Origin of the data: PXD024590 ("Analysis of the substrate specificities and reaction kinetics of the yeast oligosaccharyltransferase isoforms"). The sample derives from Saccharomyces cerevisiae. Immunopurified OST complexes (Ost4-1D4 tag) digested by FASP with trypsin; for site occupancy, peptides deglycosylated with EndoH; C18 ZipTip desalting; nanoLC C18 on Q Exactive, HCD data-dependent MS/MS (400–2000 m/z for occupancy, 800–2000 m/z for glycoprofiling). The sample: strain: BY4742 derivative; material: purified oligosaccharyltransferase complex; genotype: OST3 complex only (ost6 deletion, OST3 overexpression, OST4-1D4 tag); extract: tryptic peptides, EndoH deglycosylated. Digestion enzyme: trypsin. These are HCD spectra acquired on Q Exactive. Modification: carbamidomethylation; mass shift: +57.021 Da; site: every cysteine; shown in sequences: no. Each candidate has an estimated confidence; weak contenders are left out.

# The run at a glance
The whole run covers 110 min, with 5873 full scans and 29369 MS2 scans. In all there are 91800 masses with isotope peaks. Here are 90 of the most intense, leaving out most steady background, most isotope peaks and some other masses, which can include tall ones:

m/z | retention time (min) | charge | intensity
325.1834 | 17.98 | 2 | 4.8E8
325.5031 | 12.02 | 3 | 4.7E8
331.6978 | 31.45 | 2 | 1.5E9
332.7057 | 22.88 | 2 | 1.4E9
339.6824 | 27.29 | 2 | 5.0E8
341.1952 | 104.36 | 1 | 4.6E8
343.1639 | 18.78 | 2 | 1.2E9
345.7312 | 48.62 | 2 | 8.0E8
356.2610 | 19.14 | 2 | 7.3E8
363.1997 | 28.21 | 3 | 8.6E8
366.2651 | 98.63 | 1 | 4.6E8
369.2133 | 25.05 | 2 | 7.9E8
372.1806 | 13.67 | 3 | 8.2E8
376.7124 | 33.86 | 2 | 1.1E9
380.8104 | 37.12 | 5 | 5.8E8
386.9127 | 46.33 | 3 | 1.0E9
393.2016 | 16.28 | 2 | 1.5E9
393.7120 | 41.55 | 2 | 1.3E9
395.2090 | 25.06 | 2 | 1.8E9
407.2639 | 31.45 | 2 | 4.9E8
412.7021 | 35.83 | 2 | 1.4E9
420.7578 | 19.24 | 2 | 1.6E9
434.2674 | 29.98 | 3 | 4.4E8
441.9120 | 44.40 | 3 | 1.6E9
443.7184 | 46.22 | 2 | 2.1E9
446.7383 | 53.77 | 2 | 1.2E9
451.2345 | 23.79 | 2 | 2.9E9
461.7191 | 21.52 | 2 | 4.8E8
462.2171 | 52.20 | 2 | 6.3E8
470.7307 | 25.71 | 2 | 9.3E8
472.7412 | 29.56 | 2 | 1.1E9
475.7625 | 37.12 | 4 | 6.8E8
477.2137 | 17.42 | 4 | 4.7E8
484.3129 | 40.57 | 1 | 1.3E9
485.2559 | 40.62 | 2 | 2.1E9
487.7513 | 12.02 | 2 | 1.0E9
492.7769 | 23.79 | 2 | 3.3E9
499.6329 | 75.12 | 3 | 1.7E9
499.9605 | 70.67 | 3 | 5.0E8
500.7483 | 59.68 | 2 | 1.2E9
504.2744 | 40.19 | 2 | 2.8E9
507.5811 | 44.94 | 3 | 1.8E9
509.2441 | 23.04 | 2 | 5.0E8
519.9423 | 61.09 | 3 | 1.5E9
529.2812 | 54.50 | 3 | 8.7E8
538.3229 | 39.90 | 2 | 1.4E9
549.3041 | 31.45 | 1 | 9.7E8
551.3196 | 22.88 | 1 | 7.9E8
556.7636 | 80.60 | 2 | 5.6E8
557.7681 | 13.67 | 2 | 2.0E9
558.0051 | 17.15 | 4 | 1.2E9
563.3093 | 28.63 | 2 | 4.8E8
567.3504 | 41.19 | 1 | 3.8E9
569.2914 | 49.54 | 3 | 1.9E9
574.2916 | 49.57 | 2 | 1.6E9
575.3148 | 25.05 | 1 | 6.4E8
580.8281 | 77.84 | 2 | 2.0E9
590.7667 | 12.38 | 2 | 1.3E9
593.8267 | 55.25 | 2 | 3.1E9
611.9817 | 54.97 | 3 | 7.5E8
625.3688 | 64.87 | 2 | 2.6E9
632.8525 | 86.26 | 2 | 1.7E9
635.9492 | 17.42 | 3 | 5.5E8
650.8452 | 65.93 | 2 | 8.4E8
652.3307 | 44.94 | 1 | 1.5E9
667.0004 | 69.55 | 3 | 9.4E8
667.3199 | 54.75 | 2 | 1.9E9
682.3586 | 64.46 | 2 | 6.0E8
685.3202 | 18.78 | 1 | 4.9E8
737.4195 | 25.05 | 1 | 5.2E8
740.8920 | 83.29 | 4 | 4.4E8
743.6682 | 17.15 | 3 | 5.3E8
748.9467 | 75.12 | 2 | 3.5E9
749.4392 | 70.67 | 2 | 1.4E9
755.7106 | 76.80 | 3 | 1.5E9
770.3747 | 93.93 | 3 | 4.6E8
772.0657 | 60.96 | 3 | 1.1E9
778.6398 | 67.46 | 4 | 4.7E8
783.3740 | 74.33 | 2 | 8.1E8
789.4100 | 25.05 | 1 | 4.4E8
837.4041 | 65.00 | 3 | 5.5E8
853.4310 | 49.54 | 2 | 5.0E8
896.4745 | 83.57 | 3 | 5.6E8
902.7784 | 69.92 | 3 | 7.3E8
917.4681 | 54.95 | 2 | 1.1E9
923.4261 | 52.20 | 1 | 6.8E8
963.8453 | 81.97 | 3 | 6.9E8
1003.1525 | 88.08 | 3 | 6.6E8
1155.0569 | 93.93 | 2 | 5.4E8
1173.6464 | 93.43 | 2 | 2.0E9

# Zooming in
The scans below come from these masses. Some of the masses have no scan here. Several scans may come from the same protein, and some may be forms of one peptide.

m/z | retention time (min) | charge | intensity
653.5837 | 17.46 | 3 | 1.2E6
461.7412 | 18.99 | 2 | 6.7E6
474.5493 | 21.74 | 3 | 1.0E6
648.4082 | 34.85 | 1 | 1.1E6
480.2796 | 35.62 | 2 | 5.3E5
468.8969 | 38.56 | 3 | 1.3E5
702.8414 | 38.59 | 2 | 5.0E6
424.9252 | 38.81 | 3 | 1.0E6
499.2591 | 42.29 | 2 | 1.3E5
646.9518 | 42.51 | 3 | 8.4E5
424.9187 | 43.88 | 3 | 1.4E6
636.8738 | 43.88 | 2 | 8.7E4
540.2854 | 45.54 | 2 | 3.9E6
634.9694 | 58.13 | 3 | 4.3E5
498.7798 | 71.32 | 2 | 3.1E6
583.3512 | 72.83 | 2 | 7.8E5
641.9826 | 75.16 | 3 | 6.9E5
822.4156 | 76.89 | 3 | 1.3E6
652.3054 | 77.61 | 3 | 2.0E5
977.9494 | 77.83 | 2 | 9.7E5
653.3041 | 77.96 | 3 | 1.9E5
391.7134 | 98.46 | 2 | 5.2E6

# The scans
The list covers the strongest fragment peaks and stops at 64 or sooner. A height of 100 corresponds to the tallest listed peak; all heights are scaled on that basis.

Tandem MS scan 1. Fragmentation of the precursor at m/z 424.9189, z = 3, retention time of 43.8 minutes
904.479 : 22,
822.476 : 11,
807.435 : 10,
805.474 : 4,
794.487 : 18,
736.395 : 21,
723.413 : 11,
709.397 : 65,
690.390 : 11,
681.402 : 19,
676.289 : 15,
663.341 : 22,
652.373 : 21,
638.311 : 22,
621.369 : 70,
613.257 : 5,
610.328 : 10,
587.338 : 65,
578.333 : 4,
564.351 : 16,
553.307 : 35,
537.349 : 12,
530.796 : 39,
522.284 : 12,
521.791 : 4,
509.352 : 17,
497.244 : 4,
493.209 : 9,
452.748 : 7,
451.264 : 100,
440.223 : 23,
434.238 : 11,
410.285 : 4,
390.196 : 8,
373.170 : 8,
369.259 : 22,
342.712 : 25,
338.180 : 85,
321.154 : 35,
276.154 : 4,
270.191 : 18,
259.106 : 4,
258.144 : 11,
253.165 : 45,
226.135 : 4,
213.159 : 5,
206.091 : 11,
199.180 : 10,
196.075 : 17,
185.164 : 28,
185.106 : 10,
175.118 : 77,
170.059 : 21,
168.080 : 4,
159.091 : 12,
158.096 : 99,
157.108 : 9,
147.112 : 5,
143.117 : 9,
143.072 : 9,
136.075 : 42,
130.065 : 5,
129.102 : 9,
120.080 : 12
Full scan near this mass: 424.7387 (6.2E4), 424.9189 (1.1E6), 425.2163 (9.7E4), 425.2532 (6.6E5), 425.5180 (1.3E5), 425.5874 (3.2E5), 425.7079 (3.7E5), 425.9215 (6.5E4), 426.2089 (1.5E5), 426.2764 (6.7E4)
Identified fragments: y(1) (175.118) | y(2) (338.180) | y(3) (451.264) | y(3)(2+) (226.135) | y(4) (564.351) | y(5) (621.369) | y(6) (736.395) | y(7) (807.435) | y(8) (904.479) | y(8)(2+) (452.748) | y(9)(2+) (530.796) | y(10)(2+) (587.338) | b(2) (213.159) | b(3) (369.259) | b(5) (537.349) | b(6) (652.373) | b(7) (709.397) | b(8) (822.476) | y(1)-18 (157.108) | y(2)-17 (321.154) | y(3)-17 (434.238) | y(9)-17(2+) (522.284) | a(2) (185.164) | a(5) (509.352) | a(7) (681.402) | a(8) (794.487) | int LR (270.191) | int RPAN[+0.9840] (440.223) | immonium Y (136.075)
Best candidate: VLRPAN[+0.9840]GLIYR
Est. probability: 0.99
From: Uncharacterized endoplasmic reticulum membrane protein YJR015W (YJR015W, P47090)

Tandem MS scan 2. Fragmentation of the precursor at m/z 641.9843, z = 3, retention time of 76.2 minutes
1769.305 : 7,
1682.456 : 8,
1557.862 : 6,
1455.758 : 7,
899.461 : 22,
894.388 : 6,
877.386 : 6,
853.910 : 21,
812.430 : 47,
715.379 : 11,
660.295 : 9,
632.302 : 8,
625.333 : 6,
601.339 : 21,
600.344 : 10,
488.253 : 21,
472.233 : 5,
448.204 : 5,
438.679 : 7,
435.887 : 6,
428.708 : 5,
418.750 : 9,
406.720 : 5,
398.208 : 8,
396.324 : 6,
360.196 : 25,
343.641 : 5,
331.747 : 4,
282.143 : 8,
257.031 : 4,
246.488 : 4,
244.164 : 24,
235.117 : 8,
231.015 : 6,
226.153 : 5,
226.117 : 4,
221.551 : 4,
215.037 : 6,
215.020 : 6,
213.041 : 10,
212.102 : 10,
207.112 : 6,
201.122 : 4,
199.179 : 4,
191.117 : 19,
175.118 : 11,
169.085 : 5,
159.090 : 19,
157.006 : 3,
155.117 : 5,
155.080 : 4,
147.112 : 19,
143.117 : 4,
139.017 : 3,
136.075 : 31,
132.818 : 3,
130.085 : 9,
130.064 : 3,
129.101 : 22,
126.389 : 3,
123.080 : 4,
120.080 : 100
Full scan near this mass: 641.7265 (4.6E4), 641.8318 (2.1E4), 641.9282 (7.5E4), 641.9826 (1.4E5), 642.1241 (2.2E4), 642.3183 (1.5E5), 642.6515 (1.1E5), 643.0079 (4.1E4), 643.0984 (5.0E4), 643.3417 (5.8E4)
Identified fragments: y(1) (175.118) | y(3) (360.196) | y(4) (488.253) | y(5) (601.339) | y(6) (715.379) | y(7) (812.430) | y(7)(2+) (406.720) | y(8) (899.461) | y(7)-17(2+) (398.208) | y(11)-17(2+) (632.302) | a(2) (191.117) | int PN (212.102) | int PPS (282.143) | immonium F (120.080)
Best candidate: AFPPSSGSFFSPNLQGQR
Est. probability: 0.90
From: Uncharacterized endoplasmic reticulum membrane protein YJR015W (YJR015W, P47090)

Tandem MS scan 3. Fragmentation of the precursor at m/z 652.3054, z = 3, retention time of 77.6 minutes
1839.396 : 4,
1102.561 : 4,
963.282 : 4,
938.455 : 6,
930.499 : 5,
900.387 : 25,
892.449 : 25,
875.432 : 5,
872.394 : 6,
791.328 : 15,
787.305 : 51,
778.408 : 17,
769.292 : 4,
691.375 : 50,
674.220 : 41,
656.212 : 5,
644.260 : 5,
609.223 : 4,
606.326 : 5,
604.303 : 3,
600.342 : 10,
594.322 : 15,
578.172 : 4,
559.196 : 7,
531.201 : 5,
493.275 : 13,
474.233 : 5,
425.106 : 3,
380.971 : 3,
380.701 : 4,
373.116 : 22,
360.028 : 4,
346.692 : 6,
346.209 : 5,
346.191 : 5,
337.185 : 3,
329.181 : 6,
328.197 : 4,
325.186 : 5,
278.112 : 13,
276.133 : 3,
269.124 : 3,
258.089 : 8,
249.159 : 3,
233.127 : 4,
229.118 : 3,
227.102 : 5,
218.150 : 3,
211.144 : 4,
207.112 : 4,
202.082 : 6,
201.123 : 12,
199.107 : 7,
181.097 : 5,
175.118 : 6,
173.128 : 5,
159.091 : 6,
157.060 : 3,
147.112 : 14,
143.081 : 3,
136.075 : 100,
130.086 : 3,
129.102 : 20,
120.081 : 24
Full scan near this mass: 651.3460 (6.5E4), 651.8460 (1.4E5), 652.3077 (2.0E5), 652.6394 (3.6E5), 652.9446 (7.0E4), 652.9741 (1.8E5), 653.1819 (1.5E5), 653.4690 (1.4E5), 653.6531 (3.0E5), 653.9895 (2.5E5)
Identified fragments: y(1) (147.112) | y(2) (218.150) | y(3) (346.209) | y(4) (493.275) | y(5) (594.322) | y(6) (691.375) | y(6)(2+) (346.191) | y(7) (778.408) | y(8) (892.449) | b(2) (211.144) | b(6) (787.305) | b(7) (900.387) | y(1)-18 (129.102) | y(1)-17 (130.086) | y(2)-17 (201.123) | y(3)-18 (328.197) | y(3)-17 (329.181) | y(6)-18(2+) (337.185) | y(7)-18(2+) (380.701) | b(6)-18 (769.292) | a(7) (872.394) | int PT-18 (181.097) | int PT (199.107) | int NS (202.082) | int DI (229.118) | int PC (258.089) | int FQ (276.133) | int YN (278.112) | int PCD (373.116) | int PTFQ (474.233) | int PCDW (559.196) | int PCDWD (674.220) | immonium F (120.081) | immonium Y (136.075) | immonium W (159.091)
Best candidate: IPCDWDIYNSPTFQAK
Est. probability: 0.99
From: Uncharacterized endoplasmic reticulum membrane protein YJR015W (YJR015W, P47090)

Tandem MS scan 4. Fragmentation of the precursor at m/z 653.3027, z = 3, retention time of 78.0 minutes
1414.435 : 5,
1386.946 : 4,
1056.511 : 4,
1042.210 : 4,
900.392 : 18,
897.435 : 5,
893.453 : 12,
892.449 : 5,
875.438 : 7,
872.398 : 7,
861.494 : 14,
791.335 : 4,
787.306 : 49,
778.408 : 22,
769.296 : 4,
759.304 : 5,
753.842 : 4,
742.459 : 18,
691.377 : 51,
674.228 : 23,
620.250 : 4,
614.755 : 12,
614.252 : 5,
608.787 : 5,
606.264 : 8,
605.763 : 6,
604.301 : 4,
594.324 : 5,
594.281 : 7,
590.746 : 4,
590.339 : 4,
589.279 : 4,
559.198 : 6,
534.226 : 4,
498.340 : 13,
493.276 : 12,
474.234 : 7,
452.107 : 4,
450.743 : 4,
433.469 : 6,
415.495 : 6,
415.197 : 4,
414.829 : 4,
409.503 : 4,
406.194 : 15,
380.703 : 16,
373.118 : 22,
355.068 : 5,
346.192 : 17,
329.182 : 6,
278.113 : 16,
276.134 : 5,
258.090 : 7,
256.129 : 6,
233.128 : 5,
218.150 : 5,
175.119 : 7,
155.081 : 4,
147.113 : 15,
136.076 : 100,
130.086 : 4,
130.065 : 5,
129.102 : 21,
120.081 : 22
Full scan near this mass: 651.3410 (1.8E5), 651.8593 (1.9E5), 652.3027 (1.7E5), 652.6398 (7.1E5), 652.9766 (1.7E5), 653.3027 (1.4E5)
Identified fragments: y(1) (147.113) | y(2) (218.150) | y(4) (493.276) | y(5) (594.324) | y(6) (691.377) | y(6)(2+) (346.192) | y(7) (778.408) | b(6) (787.306) | b(7) (900.392) | y(1)-18 (129.102) | y(1)-17 (130.086) | y(3)-17 (329.182) | y(7)-18(2+) (380.703) | b(6)-18 (769.296) | a(7) (872.398) | int PC (258.090) | int FQ (276.134) | int PCD (373.118) | int WDI (415.197) | int PTFQ (474.234) | int PCDW (559.198) | int PCDWD (674.228) | immonium F (120.081) | immonium Y (136.076)
Best candidate: IPCDWDIYN[+0.9840]SPTFQAK isolated at M+2
Est. probability: 0.75
Alternatives: IPCDWDIYNSPTFQAK isolated at M+3 0.15
The extra dalton could be deamidation or an isotope peak.
From: Uncharacterized endoplasmic reticulum membrane protein YJR015W (YJR015W, P47090)

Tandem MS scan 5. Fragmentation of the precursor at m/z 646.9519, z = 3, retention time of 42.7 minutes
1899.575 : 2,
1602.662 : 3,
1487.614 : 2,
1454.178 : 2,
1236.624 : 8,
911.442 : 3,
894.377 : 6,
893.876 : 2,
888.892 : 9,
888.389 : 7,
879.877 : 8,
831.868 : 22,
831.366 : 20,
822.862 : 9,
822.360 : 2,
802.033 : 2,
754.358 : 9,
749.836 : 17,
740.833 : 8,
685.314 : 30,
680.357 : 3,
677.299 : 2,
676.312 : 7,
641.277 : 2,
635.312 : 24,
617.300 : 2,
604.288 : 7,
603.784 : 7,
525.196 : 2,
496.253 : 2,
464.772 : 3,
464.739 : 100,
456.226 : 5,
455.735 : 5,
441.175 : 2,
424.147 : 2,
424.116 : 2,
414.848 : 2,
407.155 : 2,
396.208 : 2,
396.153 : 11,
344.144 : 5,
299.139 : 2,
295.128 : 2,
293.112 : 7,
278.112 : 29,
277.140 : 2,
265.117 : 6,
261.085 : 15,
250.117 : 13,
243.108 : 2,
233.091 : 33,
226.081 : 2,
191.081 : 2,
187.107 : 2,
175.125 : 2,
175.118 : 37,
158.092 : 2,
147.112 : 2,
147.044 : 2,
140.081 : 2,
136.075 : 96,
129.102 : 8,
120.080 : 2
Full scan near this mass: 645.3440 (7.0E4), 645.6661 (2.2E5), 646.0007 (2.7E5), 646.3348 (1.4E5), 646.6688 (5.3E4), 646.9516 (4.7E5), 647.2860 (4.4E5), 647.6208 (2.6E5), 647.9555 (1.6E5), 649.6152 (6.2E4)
Identified fragments: y(1) (175.118) | y(5) (635.312) | y(6)(2+) (396.208) | y(7)(2+) (464.739) | y(9)(2+) (603.784) | y(10)(2+) (685.314) | y(11)(2+) (749.836) | y(12)(2+) (831.366) | y(13)(2+) (888.389) | b(2) (278.112) | b(3) (441.175) | y(1)-17 (158.092) | y(5)-18 (617.300) | y(7)-17 (911.442) | y(7)-18(2+) (455.735) | y(7)-17(2+) (456.226) | y(10)-18(2+) (676.312) | y(11)-18(2+) (740.833) | y(12)-18(2+) (822.360) | y(13)-17(2+) (879.877) | b(2)-17 (261.085) | b(3)-17 (424.147) | a(2) (250.117) | precursor-17(3+) (641.277) | int YE-28 (265.117) | int YE (293.112) | int NYE (407.155) | immonium F (120.080) | immonium Y (136.075) | y(9)(2+)+i (604.288) | y(12)(2+)+i (831.868) | y(13)(2+)+i (888.892)
Best candidate: YNYEYYDHRPFTDR
Est. probability: 0.99
From: Uncharacterized endoplasmic reticulum membrane protein YJR015W (YJR015W, P47090)

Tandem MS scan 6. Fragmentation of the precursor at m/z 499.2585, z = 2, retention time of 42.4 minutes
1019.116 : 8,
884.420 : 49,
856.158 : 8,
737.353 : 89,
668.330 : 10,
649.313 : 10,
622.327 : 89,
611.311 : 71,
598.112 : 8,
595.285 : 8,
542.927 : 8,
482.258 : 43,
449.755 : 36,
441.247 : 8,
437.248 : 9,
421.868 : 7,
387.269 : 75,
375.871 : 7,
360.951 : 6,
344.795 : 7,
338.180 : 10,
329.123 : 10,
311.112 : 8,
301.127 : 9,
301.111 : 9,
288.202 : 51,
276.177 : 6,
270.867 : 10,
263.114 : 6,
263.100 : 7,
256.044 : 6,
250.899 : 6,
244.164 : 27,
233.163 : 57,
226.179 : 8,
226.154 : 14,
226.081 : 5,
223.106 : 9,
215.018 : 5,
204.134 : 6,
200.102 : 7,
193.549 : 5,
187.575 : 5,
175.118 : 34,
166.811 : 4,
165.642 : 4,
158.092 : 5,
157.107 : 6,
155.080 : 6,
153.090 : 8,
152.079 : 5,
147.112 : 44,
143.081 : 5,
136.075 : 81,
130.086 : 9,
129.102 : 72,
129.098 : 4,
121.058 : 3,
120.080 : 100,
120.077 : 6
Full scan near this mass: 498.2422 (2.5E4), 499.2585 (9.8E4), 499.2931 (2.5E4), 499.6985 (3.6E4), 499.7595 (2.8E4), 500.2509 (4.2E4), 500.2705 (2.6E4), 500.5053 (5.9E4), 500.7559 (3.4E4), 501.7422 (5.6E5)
Identified fragments: y(1) (175.118) | y(2) (338.180) | y(3) (437.248) | y(5) (622.327) | y(6) (737.353) | y(7) (884.420) | y(1)-18 (157.107) | y(1)-17 (158.092) | a(2) (233.163) | int FD (263.100) | int DGQ (301.111) | immonium F (120.080) | immonium Y (136.075)
Best candidate: IFDGQVYR
Est. probability: 0.95
From: Protein disulfide-isomerase EUG1 (EUG1, P32474)

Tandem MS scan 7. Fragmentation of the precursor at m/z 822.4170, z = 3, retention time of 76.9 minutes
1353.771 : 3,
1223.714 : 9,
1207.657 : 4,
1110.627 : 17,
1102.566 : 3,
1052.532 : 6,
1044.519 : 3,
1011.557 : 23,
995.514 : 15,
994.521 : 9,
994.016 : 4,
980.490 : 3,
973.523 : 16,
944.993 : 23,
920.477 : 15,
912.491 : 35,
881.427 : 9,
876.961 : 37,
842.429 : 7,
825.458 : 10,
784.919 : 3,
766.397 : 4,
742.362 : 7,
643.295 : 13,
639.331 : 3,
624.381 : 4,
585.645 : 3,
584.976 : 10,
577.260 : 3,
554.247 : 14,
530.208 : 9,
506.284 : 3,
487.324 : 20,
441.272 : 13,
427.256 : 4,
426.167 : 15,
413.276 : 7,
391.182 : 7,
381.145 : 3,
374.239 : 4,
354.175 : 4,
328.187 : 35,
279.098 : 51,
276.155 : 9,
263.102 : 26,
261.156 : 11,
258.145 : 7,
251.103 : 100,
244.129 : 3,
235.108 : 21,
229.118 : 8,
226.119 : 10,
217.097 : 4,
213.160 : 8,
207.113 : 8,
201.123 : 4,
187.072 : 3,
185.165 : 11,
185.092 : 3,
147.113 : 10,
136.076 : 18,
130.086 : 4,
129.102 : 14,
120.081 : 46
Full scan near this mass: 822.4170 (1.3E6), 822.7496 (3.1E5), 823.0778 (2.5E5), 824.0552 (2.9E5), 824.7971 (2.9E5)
Identified fragments: y(1) (147.113) | y(2) (276.155) | y(3) (391.182) | y(4) (554.247) | y(6) (766.397) | y(7) (881.427) | y(8) (980.490) | y(10) (1207.657) | y(16)(2+) (944.993) | y(17)(2+) (995.514) | y(18)(2+) (1052.532) | b(2) (263.102) | b(5) (577.260) | y(1)-18 (129.102) | y(1)-17 (130.086) | y(2)-18 (258.145) | a(2) (235.108) | int VDL (328.187) | int PQQ (354.175) | int VVDL (427.256) | immonium F (120.081) | immonium Y (136.076)
Best candidate: FDVNTPQQVNDKVVDLVYDEK
Est. probability: 0.90
From: Uncharacterized endoplasmic reticulum membrane protein YJR015W (YJR015W, P47090)

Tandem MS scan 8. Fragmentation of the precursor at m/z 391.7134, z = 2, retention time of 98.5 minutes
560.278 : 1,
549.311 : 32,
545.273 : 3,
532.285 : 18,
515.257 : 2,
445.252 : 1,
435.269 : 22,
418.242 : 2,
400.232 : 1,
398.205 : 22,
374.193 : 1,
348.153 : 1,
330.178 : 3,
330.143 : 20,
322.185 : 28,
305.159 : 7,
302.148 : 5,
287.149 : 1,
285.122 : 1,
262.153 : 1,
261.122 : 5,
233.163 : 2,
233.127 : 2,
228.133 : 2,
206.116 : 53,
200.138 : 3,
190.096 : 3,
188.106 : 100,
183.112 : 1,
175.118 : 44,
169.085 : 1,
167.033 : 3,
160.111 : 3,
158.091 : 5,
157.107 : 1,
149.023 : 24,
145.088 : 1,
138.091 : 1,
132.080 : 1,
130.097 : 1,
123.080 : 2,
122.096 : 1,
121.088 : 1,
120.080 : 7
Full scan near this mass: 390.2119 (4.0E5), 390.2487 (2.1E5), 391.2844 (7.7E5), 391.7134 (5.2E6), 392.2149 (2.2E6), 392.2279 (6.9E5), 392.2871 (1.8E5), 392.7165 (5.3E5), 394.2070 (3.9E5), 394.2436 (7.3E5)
Identified fragments: no ion series assigned
Best candidate: unknown

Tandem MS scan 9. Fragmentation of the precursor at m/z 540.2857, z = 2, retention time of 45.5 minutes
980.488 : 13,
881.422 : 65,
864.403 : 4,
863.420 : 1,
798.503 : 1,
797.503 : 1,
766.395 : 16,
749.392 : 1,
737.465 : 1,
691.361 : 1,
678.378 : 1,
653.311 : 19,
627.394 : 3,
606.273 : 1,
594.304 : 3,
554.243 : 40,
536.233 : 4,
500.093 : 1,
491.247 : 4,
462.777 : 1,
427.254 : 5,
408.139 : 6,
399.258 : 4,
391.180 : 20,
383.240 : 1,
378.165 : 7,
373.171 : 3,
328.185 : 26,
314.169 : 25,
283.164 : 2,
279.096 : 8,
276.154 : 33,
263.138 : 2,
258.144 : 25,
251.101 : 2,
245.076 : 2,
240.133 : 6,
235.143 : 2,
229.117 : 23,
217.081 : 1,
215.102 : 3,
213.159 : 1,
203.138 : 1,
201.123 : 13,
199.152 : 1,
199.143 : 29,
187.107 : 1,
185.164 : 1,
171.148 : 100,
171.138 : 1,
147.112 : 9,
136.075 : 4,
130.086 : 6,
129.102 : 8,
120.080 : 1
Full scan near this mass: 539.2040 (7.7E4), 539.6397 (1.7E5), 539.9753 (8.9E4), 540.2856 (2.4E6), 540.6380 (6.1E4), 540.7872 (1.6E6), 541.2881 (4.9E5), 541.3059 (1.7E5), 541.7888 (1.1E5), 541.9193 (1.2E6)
Compared with scan 7, this peptide measures about 1385.67 Da lighter. The peaks in common include that scan's y(1), y(2), y(3), y(4), y(6), y(7) and y(8).
Identified fragments: y(1) (147.112) | y(2) (276.154) | y(3) (391.180) | y(4) (554.243) | y(5) (653.311) | y(6) (766.395) | y(7) (881.422) | y(8) (980.488) | b(2) (199.143) | b(3) (314.169) | b(4) (427.254) | y(1)-18 (129.102) | y(1)-17 (130.086) | y(2)-18 (258.144) | y(3)-18 (373.171) | y(4)-18 (536.233) | y(7)-17 (864.403) | a(2) (171.148) | a(4) (399.258) | int LV-28 (185.164) | int VD-28 (187.107) | int DL-28 (201.123) | int LV (213.159) | int VD (215.102) | int DE-28 (217.081) | int DL (229.117) | int VY-28 (235.143) | int DE (245.076) | int YD-28 (251.101) | int VY (263.138) | int YD (279.096) | int VDL (328.185) | int VYD (378.165) | int YDE (408.139) | int DLVY (491.247) | immonium Y (136.075)
Best candidate: VVDLVYDEK
Est. probability: 0.99
From: Uncharacterized endoplasmic reticulum membrane protein YJR015W (YJR015W, P47090)

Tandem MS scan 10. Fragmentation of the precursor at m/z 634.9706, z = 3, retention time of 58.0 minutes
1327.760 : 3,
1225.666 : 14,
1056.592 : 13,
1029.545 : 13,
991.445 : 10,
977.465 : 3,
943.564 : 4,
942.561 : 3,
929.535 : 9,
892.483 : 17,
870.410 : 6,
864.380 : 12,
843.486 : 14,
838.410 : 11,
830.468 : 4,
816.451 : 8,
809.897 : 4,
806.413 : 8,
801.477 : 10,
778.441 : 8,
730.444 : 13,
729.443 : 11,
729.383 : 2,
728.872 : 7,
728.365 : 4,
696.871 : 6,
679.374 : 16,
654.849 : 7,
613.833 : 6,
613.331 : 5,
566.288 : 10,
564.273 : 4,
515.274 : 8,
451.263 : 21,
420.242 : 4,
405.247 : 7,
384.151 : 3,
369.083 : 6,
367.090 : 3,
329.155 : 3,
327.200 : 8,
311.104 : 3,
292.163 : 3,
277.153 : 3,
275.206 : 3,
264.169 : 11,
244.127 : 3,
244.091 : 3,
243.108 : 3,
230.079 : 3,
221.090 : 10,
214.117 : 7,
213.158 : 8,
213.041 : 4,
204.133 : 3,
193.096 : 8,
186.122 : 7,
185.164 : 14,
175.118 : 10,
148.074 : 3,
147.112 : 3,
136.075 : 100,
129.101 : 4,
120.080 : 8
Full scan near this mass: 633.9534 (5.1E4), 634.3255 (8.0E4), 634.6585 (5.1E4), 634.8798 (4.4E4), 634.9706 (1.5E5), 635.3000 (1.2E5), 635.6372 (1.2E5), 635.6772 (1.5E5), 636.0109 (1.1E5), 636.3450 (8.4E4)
Identified fragments: y(1) (175.118) | y(3) (451.263) | y(4) (566.288) | y(5) (679.374) | y(6) (778.441) | y(7) (892.483) | y(8) (1029.545) | y(8)(2+) (515.274) | y(10) (1225.666) | y(10)(2+) (613.331) | y(14)(2+) (870.410) | b(2) (221.090) | b(3) (384.151) | y(14)-64(2+) (838.410) | a(2) (193.096) | int VI-28 (185.164) | int NV-28 (186.122) | int VI (213.158) | int NV (214.117) | int IY (277.153) | int YM[+15.9949] (311.104) | int NVI (327.200) | immonium Y (136.075) | y(10)(2+)+i (613.833)
Best candidate: YGYM[+15.9949]M[+15.9949]PVHNVIDIYR
Est. probability: 0.99
From: Uncharacterized endoplasmic reticulum membrane protein YJR015W (YJR015W, P47090)

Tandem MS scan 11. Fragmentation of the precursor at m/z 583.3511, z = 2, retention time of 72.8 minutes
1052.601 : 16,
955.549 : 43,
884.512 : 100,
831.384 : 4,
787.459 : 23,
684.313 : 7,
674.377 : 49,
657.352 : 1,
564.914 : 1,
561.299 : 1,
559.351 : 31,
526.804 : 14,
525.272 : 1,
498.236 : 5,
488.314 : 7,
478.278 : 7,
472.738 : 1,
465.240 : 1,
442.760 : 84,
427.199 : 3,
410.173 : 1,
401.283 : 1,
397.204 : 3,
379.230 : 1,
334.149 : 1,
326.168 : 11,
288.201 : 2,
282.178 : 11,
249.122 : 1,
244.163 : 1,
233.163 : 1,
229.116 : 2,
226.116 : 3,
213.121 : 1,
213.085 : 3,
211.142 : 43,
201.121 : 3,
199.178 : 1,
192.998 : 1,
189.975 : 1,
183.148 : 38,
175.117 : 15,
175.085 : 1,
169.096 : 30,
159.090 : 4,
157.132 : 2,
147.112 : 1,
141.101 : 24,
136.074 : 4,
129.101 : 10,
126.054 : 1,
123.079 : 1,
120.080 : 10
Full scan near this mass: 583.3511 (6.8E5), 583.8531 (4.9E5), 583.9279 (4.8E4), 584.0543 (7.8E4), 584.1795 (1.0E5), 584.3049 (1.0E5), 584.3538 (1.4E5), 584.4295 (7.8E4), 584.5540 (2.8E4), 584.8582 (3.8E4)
Identified fragments: y(1) (175.117) | y(2) (288.201) | y(3) (401.283) | y(4) (488.314) | y(5) (559.351) | y(6) (674.377) | y(7) (787.459) | y(8) (884.512) | y(8)(2+) (442.760) | y(9) (955.549) | y(9)(2+) (478.278) | y(10) (1052.601) | y(10)(2+) (526.804) | b(2) (211.142) | b(3) (282.178) | b(4) (379.230) | y(6)-17 (657.352) | a(2) (183.148) | int PA-28 (141.101) | int PA (169.096) | int SL (201.121) | int LD (229.116) | int PLD (326.168) | int APLD (397.204)
Best candidate: IPAPLDASLLR
Est. probability: 0.99
From: Uncharacterized protein YCR043C (YCR043C, P25361)

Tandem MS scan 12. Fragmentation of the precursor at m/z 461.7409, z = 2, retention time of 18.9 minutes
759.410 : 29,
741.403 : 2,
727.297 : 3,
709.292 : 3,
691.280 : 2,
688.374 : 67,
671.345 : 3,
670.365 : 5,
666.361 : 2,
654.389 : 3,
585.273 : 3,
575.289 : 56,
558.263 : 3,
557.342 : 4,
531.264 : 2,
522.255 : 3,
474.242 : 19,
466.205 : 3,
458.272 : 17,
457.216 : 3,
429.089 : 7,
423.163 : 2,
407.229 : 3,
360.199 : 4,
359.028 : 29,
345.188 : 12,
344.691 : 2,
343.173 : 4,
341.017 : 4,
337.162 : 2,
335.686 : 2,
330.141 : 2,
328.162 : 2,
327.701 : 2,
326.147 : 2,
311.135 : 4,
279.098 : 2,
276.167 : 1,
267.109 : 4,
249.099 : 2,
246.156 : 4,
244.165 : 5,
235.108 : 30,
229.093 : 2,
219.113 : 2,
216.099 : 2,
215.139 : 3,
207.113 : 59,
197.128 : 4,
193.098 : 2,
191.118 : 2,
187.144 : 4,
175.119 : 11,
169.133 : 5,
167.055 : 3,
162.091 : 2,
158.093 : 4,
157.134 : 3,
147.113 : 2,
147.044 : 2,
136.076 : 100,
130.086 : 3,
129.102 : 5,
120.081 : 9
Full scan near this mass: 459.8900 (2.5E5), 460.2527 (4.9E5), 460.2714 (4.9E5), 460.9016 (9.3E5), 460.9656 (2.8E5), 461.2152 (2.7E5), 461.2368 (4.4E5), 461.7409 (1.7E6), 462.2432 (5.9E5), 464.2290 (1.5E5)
Identified fragments: y(1) (175.119) | y(2) (246.156) | y(3) (360.199) | y(4) (474.242) | y(5) (575.289) | y(6) (688.374) | y(6)(2+) (344.691) | y(7) (759.410) | b(2) (235.108) | y(1)-17 (158.093) | y(3)-17 (343.173) | y(4)-17 (457.216) | y(5)-17 (558.263) | y(6)-18 (670.365) | y(6)-17 (671.345) | y(6)-18(2+) (335.686) | y(7)-18 (741.403) | a(2) (207.113) | int LT-28 (187.144) | int LT-18 (197.128) | int LT (215.139) | int TN (216.099) | int NN (229.093) | int TNN (330.141) | immonium Y (136.076)
Best candidate: YALTNNAR
Est. probability: 0.99
From: Uncharacterized endoplasmic reticulum membrane protein YJR015W (YJR015W, P47090)

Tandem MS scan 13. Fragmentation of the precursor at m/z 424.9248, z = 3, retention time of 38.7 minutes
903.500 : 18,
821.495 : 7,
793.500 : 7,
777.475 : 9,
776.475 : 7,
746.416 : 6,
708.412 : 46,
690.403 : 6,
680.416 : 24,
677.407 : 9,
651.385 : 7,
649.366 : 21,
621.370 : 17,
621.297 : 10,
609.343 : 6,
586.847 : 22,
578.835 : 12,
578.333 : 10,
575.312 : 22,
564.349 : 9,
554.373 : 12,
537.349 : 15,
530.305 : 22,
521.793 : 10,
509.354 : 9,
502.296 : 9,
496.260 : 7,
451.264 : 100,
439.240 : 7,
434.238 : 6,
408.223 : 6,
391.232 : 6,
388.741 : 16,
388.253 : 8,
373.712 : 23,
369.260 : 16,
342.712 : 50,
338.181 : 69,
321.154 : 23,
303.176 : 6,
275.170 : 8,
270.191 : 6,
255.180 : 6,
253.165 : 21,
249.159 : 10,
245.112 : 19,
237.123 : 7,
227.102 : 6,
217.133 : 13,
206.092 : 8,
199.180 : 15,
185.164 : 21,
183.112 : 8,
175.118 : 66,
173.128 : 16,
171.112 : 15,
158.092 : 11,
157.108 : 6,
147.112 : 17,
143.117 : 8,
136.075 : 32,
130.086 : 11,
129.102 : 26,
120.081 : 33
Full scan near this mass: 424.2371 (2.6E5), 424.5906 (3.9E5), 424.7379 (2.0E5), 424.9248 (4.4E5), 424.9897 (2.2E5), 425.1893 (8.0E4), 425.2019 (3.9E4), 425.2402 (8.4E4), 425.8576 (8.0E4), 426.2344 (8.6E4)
Identified fragments: y(1) (175.118) | y(2) (338.181) | y(3) (451.264) | y(4) (564.349) | y(5) (621.370) | y(8) (903.500) | y(9)(2+) (530.305) | y(10)(2+) (586.847) | b(3) (369.260) | b(5) (537.349) | b(6) (651.385) | b(7) (708.412) | b(8) (821.495) | y(1)-18 (157.108) | y(1)-17 (158.092) | y(2)-17 (321.154) | y(3)-17 (434.238) | y(9)-17(2+) (521.793) | y(10)-17(2+) (578.333) | b(7)-18 (690.403) | a(2) (185.164) | a(5) (509.354) | a(7) (680.416) | a(8) (793.500) | int GL-28 (143.117) | int GL (171.112) | int LR (270.191) | int RPAN (439.240) | immonium Y (136.075) | y(10)-17(2+)+i (578.835)
Best candidate: VLRPANGLIYR isolated at M+1
Est. probability: 0.99
From: Uncharacterized endoplasmic reticulum membrane protein YJR015W (YJR015W, P47090)

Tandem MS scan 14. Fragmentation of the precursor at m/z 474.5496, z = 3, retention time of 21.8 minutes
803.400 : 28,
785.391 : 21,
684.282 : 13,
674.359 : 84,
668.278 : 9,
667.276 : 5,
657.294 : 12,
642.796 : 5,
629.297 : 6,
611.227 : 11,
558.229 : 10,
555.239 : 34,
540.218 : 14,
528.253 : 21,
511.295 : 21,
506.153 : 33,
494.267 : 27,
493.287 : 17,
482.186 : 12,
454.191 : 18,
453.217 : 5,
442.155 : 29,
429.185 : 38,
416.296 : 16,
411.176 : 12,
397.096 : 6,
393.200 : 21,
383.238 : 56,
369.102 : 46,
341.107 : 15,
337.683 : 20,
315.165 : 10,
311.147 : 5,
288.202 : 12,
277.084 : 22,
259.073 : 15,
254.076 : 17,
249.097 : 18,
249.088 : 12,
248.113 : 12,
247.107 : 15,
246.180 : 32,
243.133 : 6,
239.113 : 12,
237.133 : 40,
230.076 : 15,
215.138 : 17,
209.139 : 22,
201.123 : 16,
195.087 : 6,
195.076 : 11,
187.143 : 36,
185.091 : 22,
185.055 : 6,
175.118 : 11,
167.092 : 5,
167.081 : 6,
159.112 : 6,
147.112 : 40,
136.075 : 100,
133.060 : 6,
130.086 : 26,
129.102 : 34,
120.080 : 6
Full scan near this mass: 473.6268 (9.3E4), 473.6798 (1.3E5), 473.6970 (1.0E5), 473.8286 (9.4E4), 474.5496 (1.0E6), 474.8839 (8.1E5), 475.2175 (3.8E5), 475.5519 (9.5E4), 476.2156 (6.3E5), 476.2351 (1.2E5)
Identified fragments: y(1) (147.112) | y(2) (246.180) | y(3) (383.238) | y(4) (511.295) | y(5) (674.359) | y(5)(2+) (337.683) | y(6) (803.400) | b(2) (277.084) | b(5) (506.153) | y(1)-18 (129.102) | y(1)-17 (130.086) | y(4)-18 (493.287) | y(4)-17 (494.267) | y(6)-18 (785.391) | y(6)-18(2+) (393.200) | b(2)-18 (259.073) | b(5)-64 (442.155) | b(6)-64 (555.239) | b(7)-64 (684.282) | a(2) (249.088) | precursor-64(3+) (453.217) | int HV-28 (209.139) | int LE-28 (215.138) | int GGD (230.076) | int HV (237.133) | int LE (243.133) | int YQH (429.185) | int YQHV (528.253) | int EYQH (558.229) | immonium Y (136.075)
Best candidate: M[+15.9949]EGGDLEYQHVK
Est. probability: 0.99
From: Uncharacterized protein YCR043C (YCR043C, P25361)

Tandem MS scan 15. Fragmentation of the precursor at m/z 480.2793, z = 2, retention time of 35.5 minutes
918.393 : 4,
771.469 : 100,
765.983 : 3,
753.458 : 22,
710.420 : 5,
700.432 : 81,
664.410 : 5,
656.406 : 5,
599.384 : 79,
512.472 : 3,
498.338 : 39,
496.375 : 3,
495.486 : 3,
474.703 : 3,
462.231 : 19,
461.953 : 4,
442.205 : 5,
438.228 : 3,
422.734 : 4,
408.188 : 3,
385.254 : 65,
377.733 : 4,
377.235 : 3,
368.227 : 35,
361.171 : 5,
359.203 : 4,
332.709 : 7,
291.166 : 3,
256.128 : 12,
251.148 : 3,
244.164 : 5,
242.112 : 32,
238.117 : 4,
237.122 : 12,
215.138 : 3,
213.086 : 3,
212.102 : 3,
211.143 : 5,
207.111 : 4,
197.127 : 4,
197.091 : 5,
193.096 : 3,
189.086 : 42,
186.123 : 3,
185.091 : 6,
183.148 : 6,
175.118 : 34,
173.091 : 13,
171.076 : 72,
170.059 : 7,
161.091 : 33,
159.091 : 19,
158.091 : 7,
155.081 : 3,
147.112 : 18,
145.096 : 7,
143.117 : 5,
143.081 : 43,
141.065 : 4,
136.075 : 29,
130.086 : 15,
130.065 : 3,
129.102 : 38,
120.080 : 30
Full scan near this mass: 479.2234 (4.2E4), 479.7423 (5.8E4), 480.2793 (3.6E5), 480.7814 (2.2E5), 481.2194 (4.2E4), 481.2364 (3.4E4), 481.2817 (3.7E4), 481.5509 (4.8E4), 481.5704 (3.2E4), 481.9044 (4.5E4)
Identified fragments: y(1) (175.118) | y(3) (385.254) | y(4) (498.338) | y(5) (599.384) | y(6) (700.432) | y(7) (771.469) | b(2) (189.086) | b(4) (361.171) | y(1)-17 (158.091) | y(3)-17 (368.227) | y(7)-18 (753.458) | y(7)-18(2+) (377.235) | b(2)-18 (171.076) | b(3)-18 (242.112) | a(2) (161.091) | int TA-28 (145.096) | int TA-18 (155.081) | int TA (173.091) | int LP-28 (183.148) | int TL-18 (197.127) | int LP (211.143) | int TL (215.138)
Best candidate: STATTLPLR
Est. probability: 0.99
From: Presequence translocated-associated motor subunit PAM17, mitochondrial (PAM17, P36147)

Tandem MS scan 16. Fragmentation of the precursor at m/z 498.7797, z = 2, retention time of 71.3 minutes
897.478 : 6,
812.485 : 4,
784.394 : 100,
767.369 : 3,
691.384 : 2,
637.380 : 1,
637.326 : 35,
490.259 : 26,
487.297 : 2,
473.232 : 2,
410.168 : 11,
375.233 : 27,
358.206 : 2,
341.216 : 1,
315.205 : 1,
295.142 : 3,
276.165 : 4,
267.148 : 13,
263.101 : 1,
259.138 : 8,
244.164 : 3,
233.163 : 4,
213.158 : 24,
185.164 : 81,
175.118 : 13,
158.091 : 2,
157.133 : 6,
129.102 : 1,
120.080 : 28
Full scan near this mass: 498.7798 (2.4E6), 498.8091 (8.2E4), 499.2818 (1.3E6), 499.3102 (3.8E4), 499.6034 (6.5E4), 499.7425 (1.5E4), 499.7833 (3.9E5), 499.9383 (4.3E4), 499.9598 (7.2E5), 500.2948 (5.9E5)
Identified fragments: y(1) (175.118) | y(2) (276.165) | y(3) (375.233) | y(4) (490.259) | y(5) (637.326) | y(6) (784.394) | y(7) (897.478) | b(2) (213.158) | y(1)-17 (158.091) | y(2)-17 (259.138) | y(3)-17 (358.206) | y(4)-17 (473.232) | y(6)-17 (767.369) | a(2) (185.164) | int FD (263.101) | int FF-28 (267.148) | int FF (295.142) | int FFD (410.168) | immonium F (120.080)
Best candidate: VIFFDVTR
Est. probability: 0.99
From: Uncharacterized endoplasmic reticulum membrane protein YJR015W (YJR015W, P47090)

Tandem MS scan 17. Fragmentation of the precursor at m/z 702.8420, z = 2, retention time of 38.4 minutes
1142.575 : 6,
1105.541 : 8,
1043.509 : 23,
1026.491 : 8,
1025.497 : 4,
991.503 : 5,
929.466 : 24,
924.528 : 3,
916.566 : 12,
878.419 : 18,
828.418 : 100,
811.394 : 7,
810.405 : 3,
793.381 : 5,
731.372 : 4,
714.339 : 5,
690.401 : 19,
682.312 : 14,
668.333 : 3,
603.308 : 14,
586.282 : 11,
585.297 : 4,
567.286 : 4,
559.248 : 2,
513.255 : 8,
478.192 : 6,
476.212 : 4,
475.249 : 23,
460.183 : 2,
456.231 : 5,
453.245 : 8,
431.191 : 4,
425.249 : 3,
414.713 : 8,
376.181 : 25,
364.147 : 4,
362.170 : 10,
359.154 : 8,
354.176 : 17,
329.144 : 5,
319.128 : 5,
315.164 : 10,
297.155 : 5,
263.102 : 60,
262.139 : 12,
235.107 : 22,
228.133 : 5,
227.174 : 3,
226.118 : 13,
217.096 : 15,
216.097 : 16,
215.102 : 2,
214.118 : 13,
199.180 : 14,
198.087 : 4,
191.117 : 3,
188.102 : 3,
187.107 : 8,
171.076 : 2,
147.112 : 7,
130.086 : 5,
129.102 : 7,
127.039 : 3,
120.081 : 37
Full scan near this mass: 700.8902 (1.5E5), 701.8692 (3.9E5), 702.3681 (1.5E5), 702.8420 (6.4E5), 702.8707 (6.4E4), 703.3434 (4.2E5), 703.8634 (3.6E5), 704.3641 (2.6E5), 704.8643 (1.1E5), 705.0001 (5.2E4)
Against scan 7, this peptide measures about 1060.56 Da lighter. Recurring here: scan 7's b(2) and y(1). Moved by the same mass, divided by the ion's charge: that scan's y(16)(2+) to 414.713 (y(7)(2+) here).
Identified fragments: y(1) (147.112) | y(2) (262.139) | y(3) (376.181) | y(4) (475.249) | y(5) (603.308) | y(6) (731.372) | y(7) (828.418) | y(7)(2+) (414.713) | y(8) (929.466) | y(9) (1043.509) | y(10) (1142.575) | b(2) (263.102) | b(3) (362.170) | b(4) (476.212) | y(1)-18 (129.102) | y(1)-17 (130.086) | y(3)-17 (359.154) | y(5)-18 (585.297) | y(5)-17 (586.282) | y(6)-17 (714.339) | y(7)-18 (810.405) | y(7)-17 (811.394) | y(8)-18(2+) (456.231) | y(9)-18 (1025.497) | y(9)-18(2+) (513.255) | b(5)-18 (559.248) | a(2) (235.107) | int DV-28 (187.107) | int NT-28 (188.102) | int NT-18 (198.087) | int VN (214.118) | int DV (215.102) | int NT (216.097) | int PQ (226.118) | int QV (228.133) | int VNT-18 (297.155) | int VNT (315.164) | int DVN (329.144) | int PQQ (354.176) | int PQQV (453.245) | int PQQVN (567.286) | int PQQVND (682.312) | immonium F (120.081)
Best candidate: FDVNTPQQVNDK
Est. probability: 0.99
From: Uncharacterized endoplasmic reticulum membrane protein YJR015W (YJR015W, P47090)

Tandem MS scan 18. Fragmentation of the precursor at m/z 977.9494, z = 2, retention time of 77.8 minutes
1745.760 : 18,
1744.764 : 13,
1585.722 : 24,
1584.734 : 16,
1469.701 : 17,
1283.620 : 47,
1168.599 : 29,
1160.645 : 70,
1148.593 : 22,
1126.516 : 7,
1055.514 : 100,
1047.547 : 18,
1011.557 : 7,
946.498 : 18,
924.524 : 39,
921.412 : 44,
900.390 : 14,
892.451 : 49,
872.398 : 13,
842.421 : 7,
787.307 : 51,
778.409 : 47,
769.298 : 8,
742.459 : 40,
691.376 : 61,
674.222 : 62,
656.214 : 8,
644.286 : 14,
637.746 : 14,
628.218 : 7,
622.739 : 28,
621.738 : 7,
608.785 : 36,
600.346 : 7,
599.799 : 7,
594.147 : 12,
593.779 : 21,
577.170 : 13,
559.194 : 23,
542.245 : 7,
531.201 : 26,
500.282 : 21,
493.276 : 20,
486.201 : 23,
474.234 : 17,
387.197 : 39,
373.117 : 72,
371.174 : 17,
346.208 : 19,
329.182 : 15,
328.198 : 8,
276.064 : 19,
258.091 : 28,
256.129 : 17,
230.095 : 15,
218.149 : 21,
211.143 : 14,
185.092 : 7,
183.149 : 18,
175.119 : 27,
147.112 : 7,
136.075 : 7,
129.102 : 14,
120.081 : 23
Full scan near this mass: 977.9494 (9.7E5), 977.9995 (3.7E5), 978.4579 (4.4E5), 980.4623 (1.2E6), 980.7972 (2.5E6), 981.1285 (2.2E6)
The same neutral mass as scan 3, in a different charge state and at about the same time. Shared peaks include scan 3's b(7), y(1), y(2), y(3), y(4), y(6), y(7) and y(8).
Identified fragments: y(1) (147.112) | y(2) (218.149) | y(3) (346.208) | y(4) (493.276) | y(6) (691.376) | y(7) (778.409) | y(8) (892.451) | y(9) (1055.514) | y(10) (1168.599) | y(11) (1283.620) | y(12) (1469.701) | y(13) (1584.734) | y(14) (1744.764) | y(15)(2+) (921.412) | b(2) (211.143) | b(3) (371.174) | b(4) (486.201) | b(6) (787.307) | b(7) (900.390) | y(1)-18 (129.102) | y(3)-18 (328.198) | y(3)-17 (329.182) | b(6)-18 (769.298) | a(2) (183.149) | a(7) (872.398) | int SP (185.092) | int PC-28 (230.095) | int PC (258.091) | int CD (276.064) | int PCD (373.117) | int PTFQ (474.234) | int PCDW (559.194) | int CDWD (577.170) | int PCDWD (674.222) | immonium F (120.081) | immonium Y (136.075) | y(14)+i (1745.760)
Best candidate: IPCDWDIYNSPTFQAK
Est. probability: 0.90
From: Uncharacterized endoplasmic reticulum membrane protein YJR015W (YJR015W, P47090)

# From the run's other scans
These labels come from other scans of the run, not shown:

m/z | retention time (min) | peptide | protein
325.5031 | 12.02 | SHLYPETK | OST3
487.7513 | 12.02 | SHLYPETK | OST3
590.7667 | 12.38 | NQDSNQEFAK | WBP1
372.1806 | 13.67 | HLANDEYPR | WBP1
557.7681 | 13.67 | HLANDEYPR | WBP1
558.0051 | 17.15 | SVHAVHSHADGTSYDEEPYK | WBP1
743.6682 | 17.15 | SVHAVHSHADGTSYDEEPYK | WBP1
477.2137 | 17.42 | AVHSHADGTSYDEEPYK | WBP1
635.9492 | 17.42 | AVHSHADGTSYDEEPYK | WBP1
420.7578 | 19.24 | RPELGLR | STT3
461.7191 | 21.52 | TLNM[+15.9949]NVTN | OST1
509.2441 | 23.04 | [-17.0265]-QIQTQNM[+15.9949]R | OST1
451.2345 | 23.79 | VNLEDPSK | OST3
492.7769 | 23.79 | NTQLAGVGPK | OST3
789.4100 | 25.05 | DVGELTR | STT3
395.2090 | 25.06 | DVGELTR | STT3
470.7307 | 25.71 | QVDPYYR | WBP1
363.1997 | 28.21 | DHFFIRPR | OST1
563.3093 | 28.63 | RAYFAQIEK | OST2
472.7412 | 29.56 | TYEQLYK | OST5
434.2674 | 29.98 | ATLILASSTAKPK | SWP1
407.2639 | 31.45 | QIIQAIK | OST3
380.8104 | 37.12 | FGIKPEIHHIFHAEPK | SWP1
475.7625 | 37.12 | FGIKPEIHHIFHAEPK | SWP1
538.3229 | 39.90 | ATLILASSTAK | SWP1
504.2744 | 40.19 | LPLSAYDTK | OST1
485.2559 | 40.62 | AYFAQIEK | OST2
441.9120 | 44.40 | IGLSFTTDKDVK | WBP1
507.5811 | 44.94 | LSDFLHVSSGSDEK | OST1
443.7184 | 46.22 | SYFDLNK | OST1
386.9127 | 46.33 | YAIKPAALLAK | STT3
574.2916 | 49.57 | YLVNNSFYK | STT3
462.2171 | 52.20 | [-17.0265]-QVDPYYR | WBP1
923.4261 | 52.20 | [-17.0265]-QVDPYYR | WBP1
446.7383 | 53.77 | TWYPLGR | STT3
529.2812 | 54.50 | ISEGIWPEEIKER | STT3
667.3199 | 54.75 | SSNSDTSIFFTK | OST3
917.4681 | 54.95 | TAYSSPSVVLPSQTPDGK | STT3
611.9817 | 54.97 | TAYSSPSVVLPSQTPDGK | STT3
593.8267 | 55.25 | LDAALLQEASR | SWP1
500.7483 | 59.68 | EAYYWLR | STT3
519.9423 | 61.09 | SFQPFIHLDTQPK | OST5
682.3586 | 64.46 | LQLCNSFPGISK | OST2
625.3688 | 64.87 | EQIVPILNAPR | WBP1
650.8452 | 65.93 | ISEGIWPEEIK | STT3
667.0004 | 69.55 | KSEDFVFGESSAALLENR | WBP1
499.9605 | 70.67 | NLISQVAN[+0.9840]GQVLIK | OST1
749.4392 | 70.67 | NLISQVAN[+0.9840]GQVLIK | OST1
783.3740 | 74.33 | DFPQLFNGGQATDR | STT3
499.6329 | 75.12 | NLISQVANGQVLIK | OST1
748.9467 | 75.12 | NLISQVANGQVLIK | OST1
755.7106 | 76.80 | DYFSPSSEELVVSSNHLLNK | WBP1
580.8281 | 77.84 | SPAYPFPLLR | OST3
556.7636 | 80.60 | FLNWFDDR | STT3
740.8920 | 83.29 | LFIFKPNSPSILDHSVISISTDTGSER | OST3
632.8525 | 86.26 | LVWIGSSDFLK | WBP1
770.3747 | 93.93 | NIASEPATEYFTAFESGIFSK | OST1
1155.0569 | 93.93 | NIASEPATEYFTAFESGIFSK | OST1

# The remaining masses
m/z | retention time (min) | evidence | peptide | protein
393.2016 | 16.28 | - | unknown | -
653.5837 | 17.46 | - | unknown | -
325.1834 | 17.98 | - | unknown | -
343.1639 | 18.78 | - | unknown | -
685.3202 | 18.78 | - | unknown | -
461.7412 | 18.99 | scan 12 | YALTNNAR | YJR015W
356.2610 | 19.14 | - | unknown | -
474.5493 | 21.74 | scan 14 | M[+15.9949]EGGDLEYQHVK | YCR043C
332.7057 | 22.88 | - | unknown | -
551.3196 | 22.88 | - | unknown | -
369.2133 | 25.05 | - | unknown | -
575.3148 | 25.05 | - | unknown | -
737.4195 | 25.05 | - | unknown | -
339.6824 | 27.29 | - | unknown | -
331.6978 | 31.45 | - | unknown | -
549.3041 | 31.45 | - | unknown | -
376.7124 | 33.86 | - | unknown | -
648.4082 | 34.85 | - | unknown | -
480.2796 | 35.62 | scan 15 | STATTLPLR | PAM17
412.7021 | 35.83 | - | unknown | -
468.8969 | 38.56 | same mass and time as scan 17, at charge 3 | FDVNTPQQVNDK | YJR015W
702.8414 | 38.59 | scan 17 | FDVNTPQQVNDK | YJR015W
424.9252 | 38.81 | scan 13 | VLRPANGLIYR isolated at M+1 | YJR015W
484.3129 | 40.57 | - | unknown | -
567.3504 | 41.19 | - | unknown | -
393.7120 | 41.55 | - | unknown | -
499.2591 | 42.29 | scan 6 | IFDGQVYR | EUG1
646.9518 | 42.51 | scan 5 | YNYEYYDHRPFTDR | YJR015W
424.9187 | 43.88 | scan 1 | VLRPAN[+0.9840]GLIYR | YJR015W
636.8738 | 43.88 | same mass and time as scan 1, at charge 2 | VLRPAN[+0.9840]GLIYR | YJR015W
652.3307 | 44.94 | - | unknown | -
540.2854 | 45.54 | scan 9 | VVDLVYDEK | YJR015W
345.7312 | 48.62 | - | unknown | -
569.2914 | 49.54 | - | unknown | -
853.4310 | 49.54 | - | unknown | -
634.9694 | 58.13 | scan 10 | YGYM[+15.9949]M[+15.9949]PVHNVIDIYR | YJR015W
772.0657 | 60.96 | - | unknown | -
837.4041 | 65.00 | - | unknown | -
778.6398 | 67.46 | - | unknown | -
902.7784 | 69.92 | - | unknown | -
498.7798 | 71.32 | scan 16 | VIFFDVTR | YJR015W
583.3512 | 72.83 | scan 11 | IPAPLDASLLR | YCR043C
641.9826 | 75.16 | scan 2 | AFPPSSGSFFSPNLQGQR | YJR015W
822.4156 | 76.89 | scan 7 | FDVNTPQQVNDKVVDLVYDEK | YJR015W
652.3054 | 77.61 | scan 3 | IPCDWDIYNSPTFQAK | YJR015W
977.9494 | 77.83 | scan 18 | IPCDWDIYNSPTFQAK | YJR015W
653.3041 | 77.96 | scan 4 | IPCDWDIYN[+0.9840]SPTFQAK isolated at M+2 (uncertain) | YJR015W
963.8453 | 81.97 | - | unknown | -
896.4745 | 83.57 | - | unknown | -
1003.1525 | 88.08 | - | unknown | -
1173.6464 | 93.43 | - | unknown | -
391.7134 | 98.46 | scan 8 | unknown | -
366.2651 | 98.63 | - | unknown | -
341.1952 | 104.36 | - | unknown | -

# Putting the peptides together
- Scans 1, 2, 3, 4, 5, 7, 9, 10, 12, 13, 16, 17 and 18: 10 peptides of Uncharacterized endoplasmic reticulum membrane protein YJR015W (YJR015W, P47090). These scans cover residues 66-83, 158-194, 277-284, 292-305, 339-349 and 445-467 of its 510 residues.
- Scans 11 and 14: 2 peptides of Uncharacterized protein YCR043C (YCR043C, P25361). These scans cover residues 2-12 and 115-126 of its 127 residues.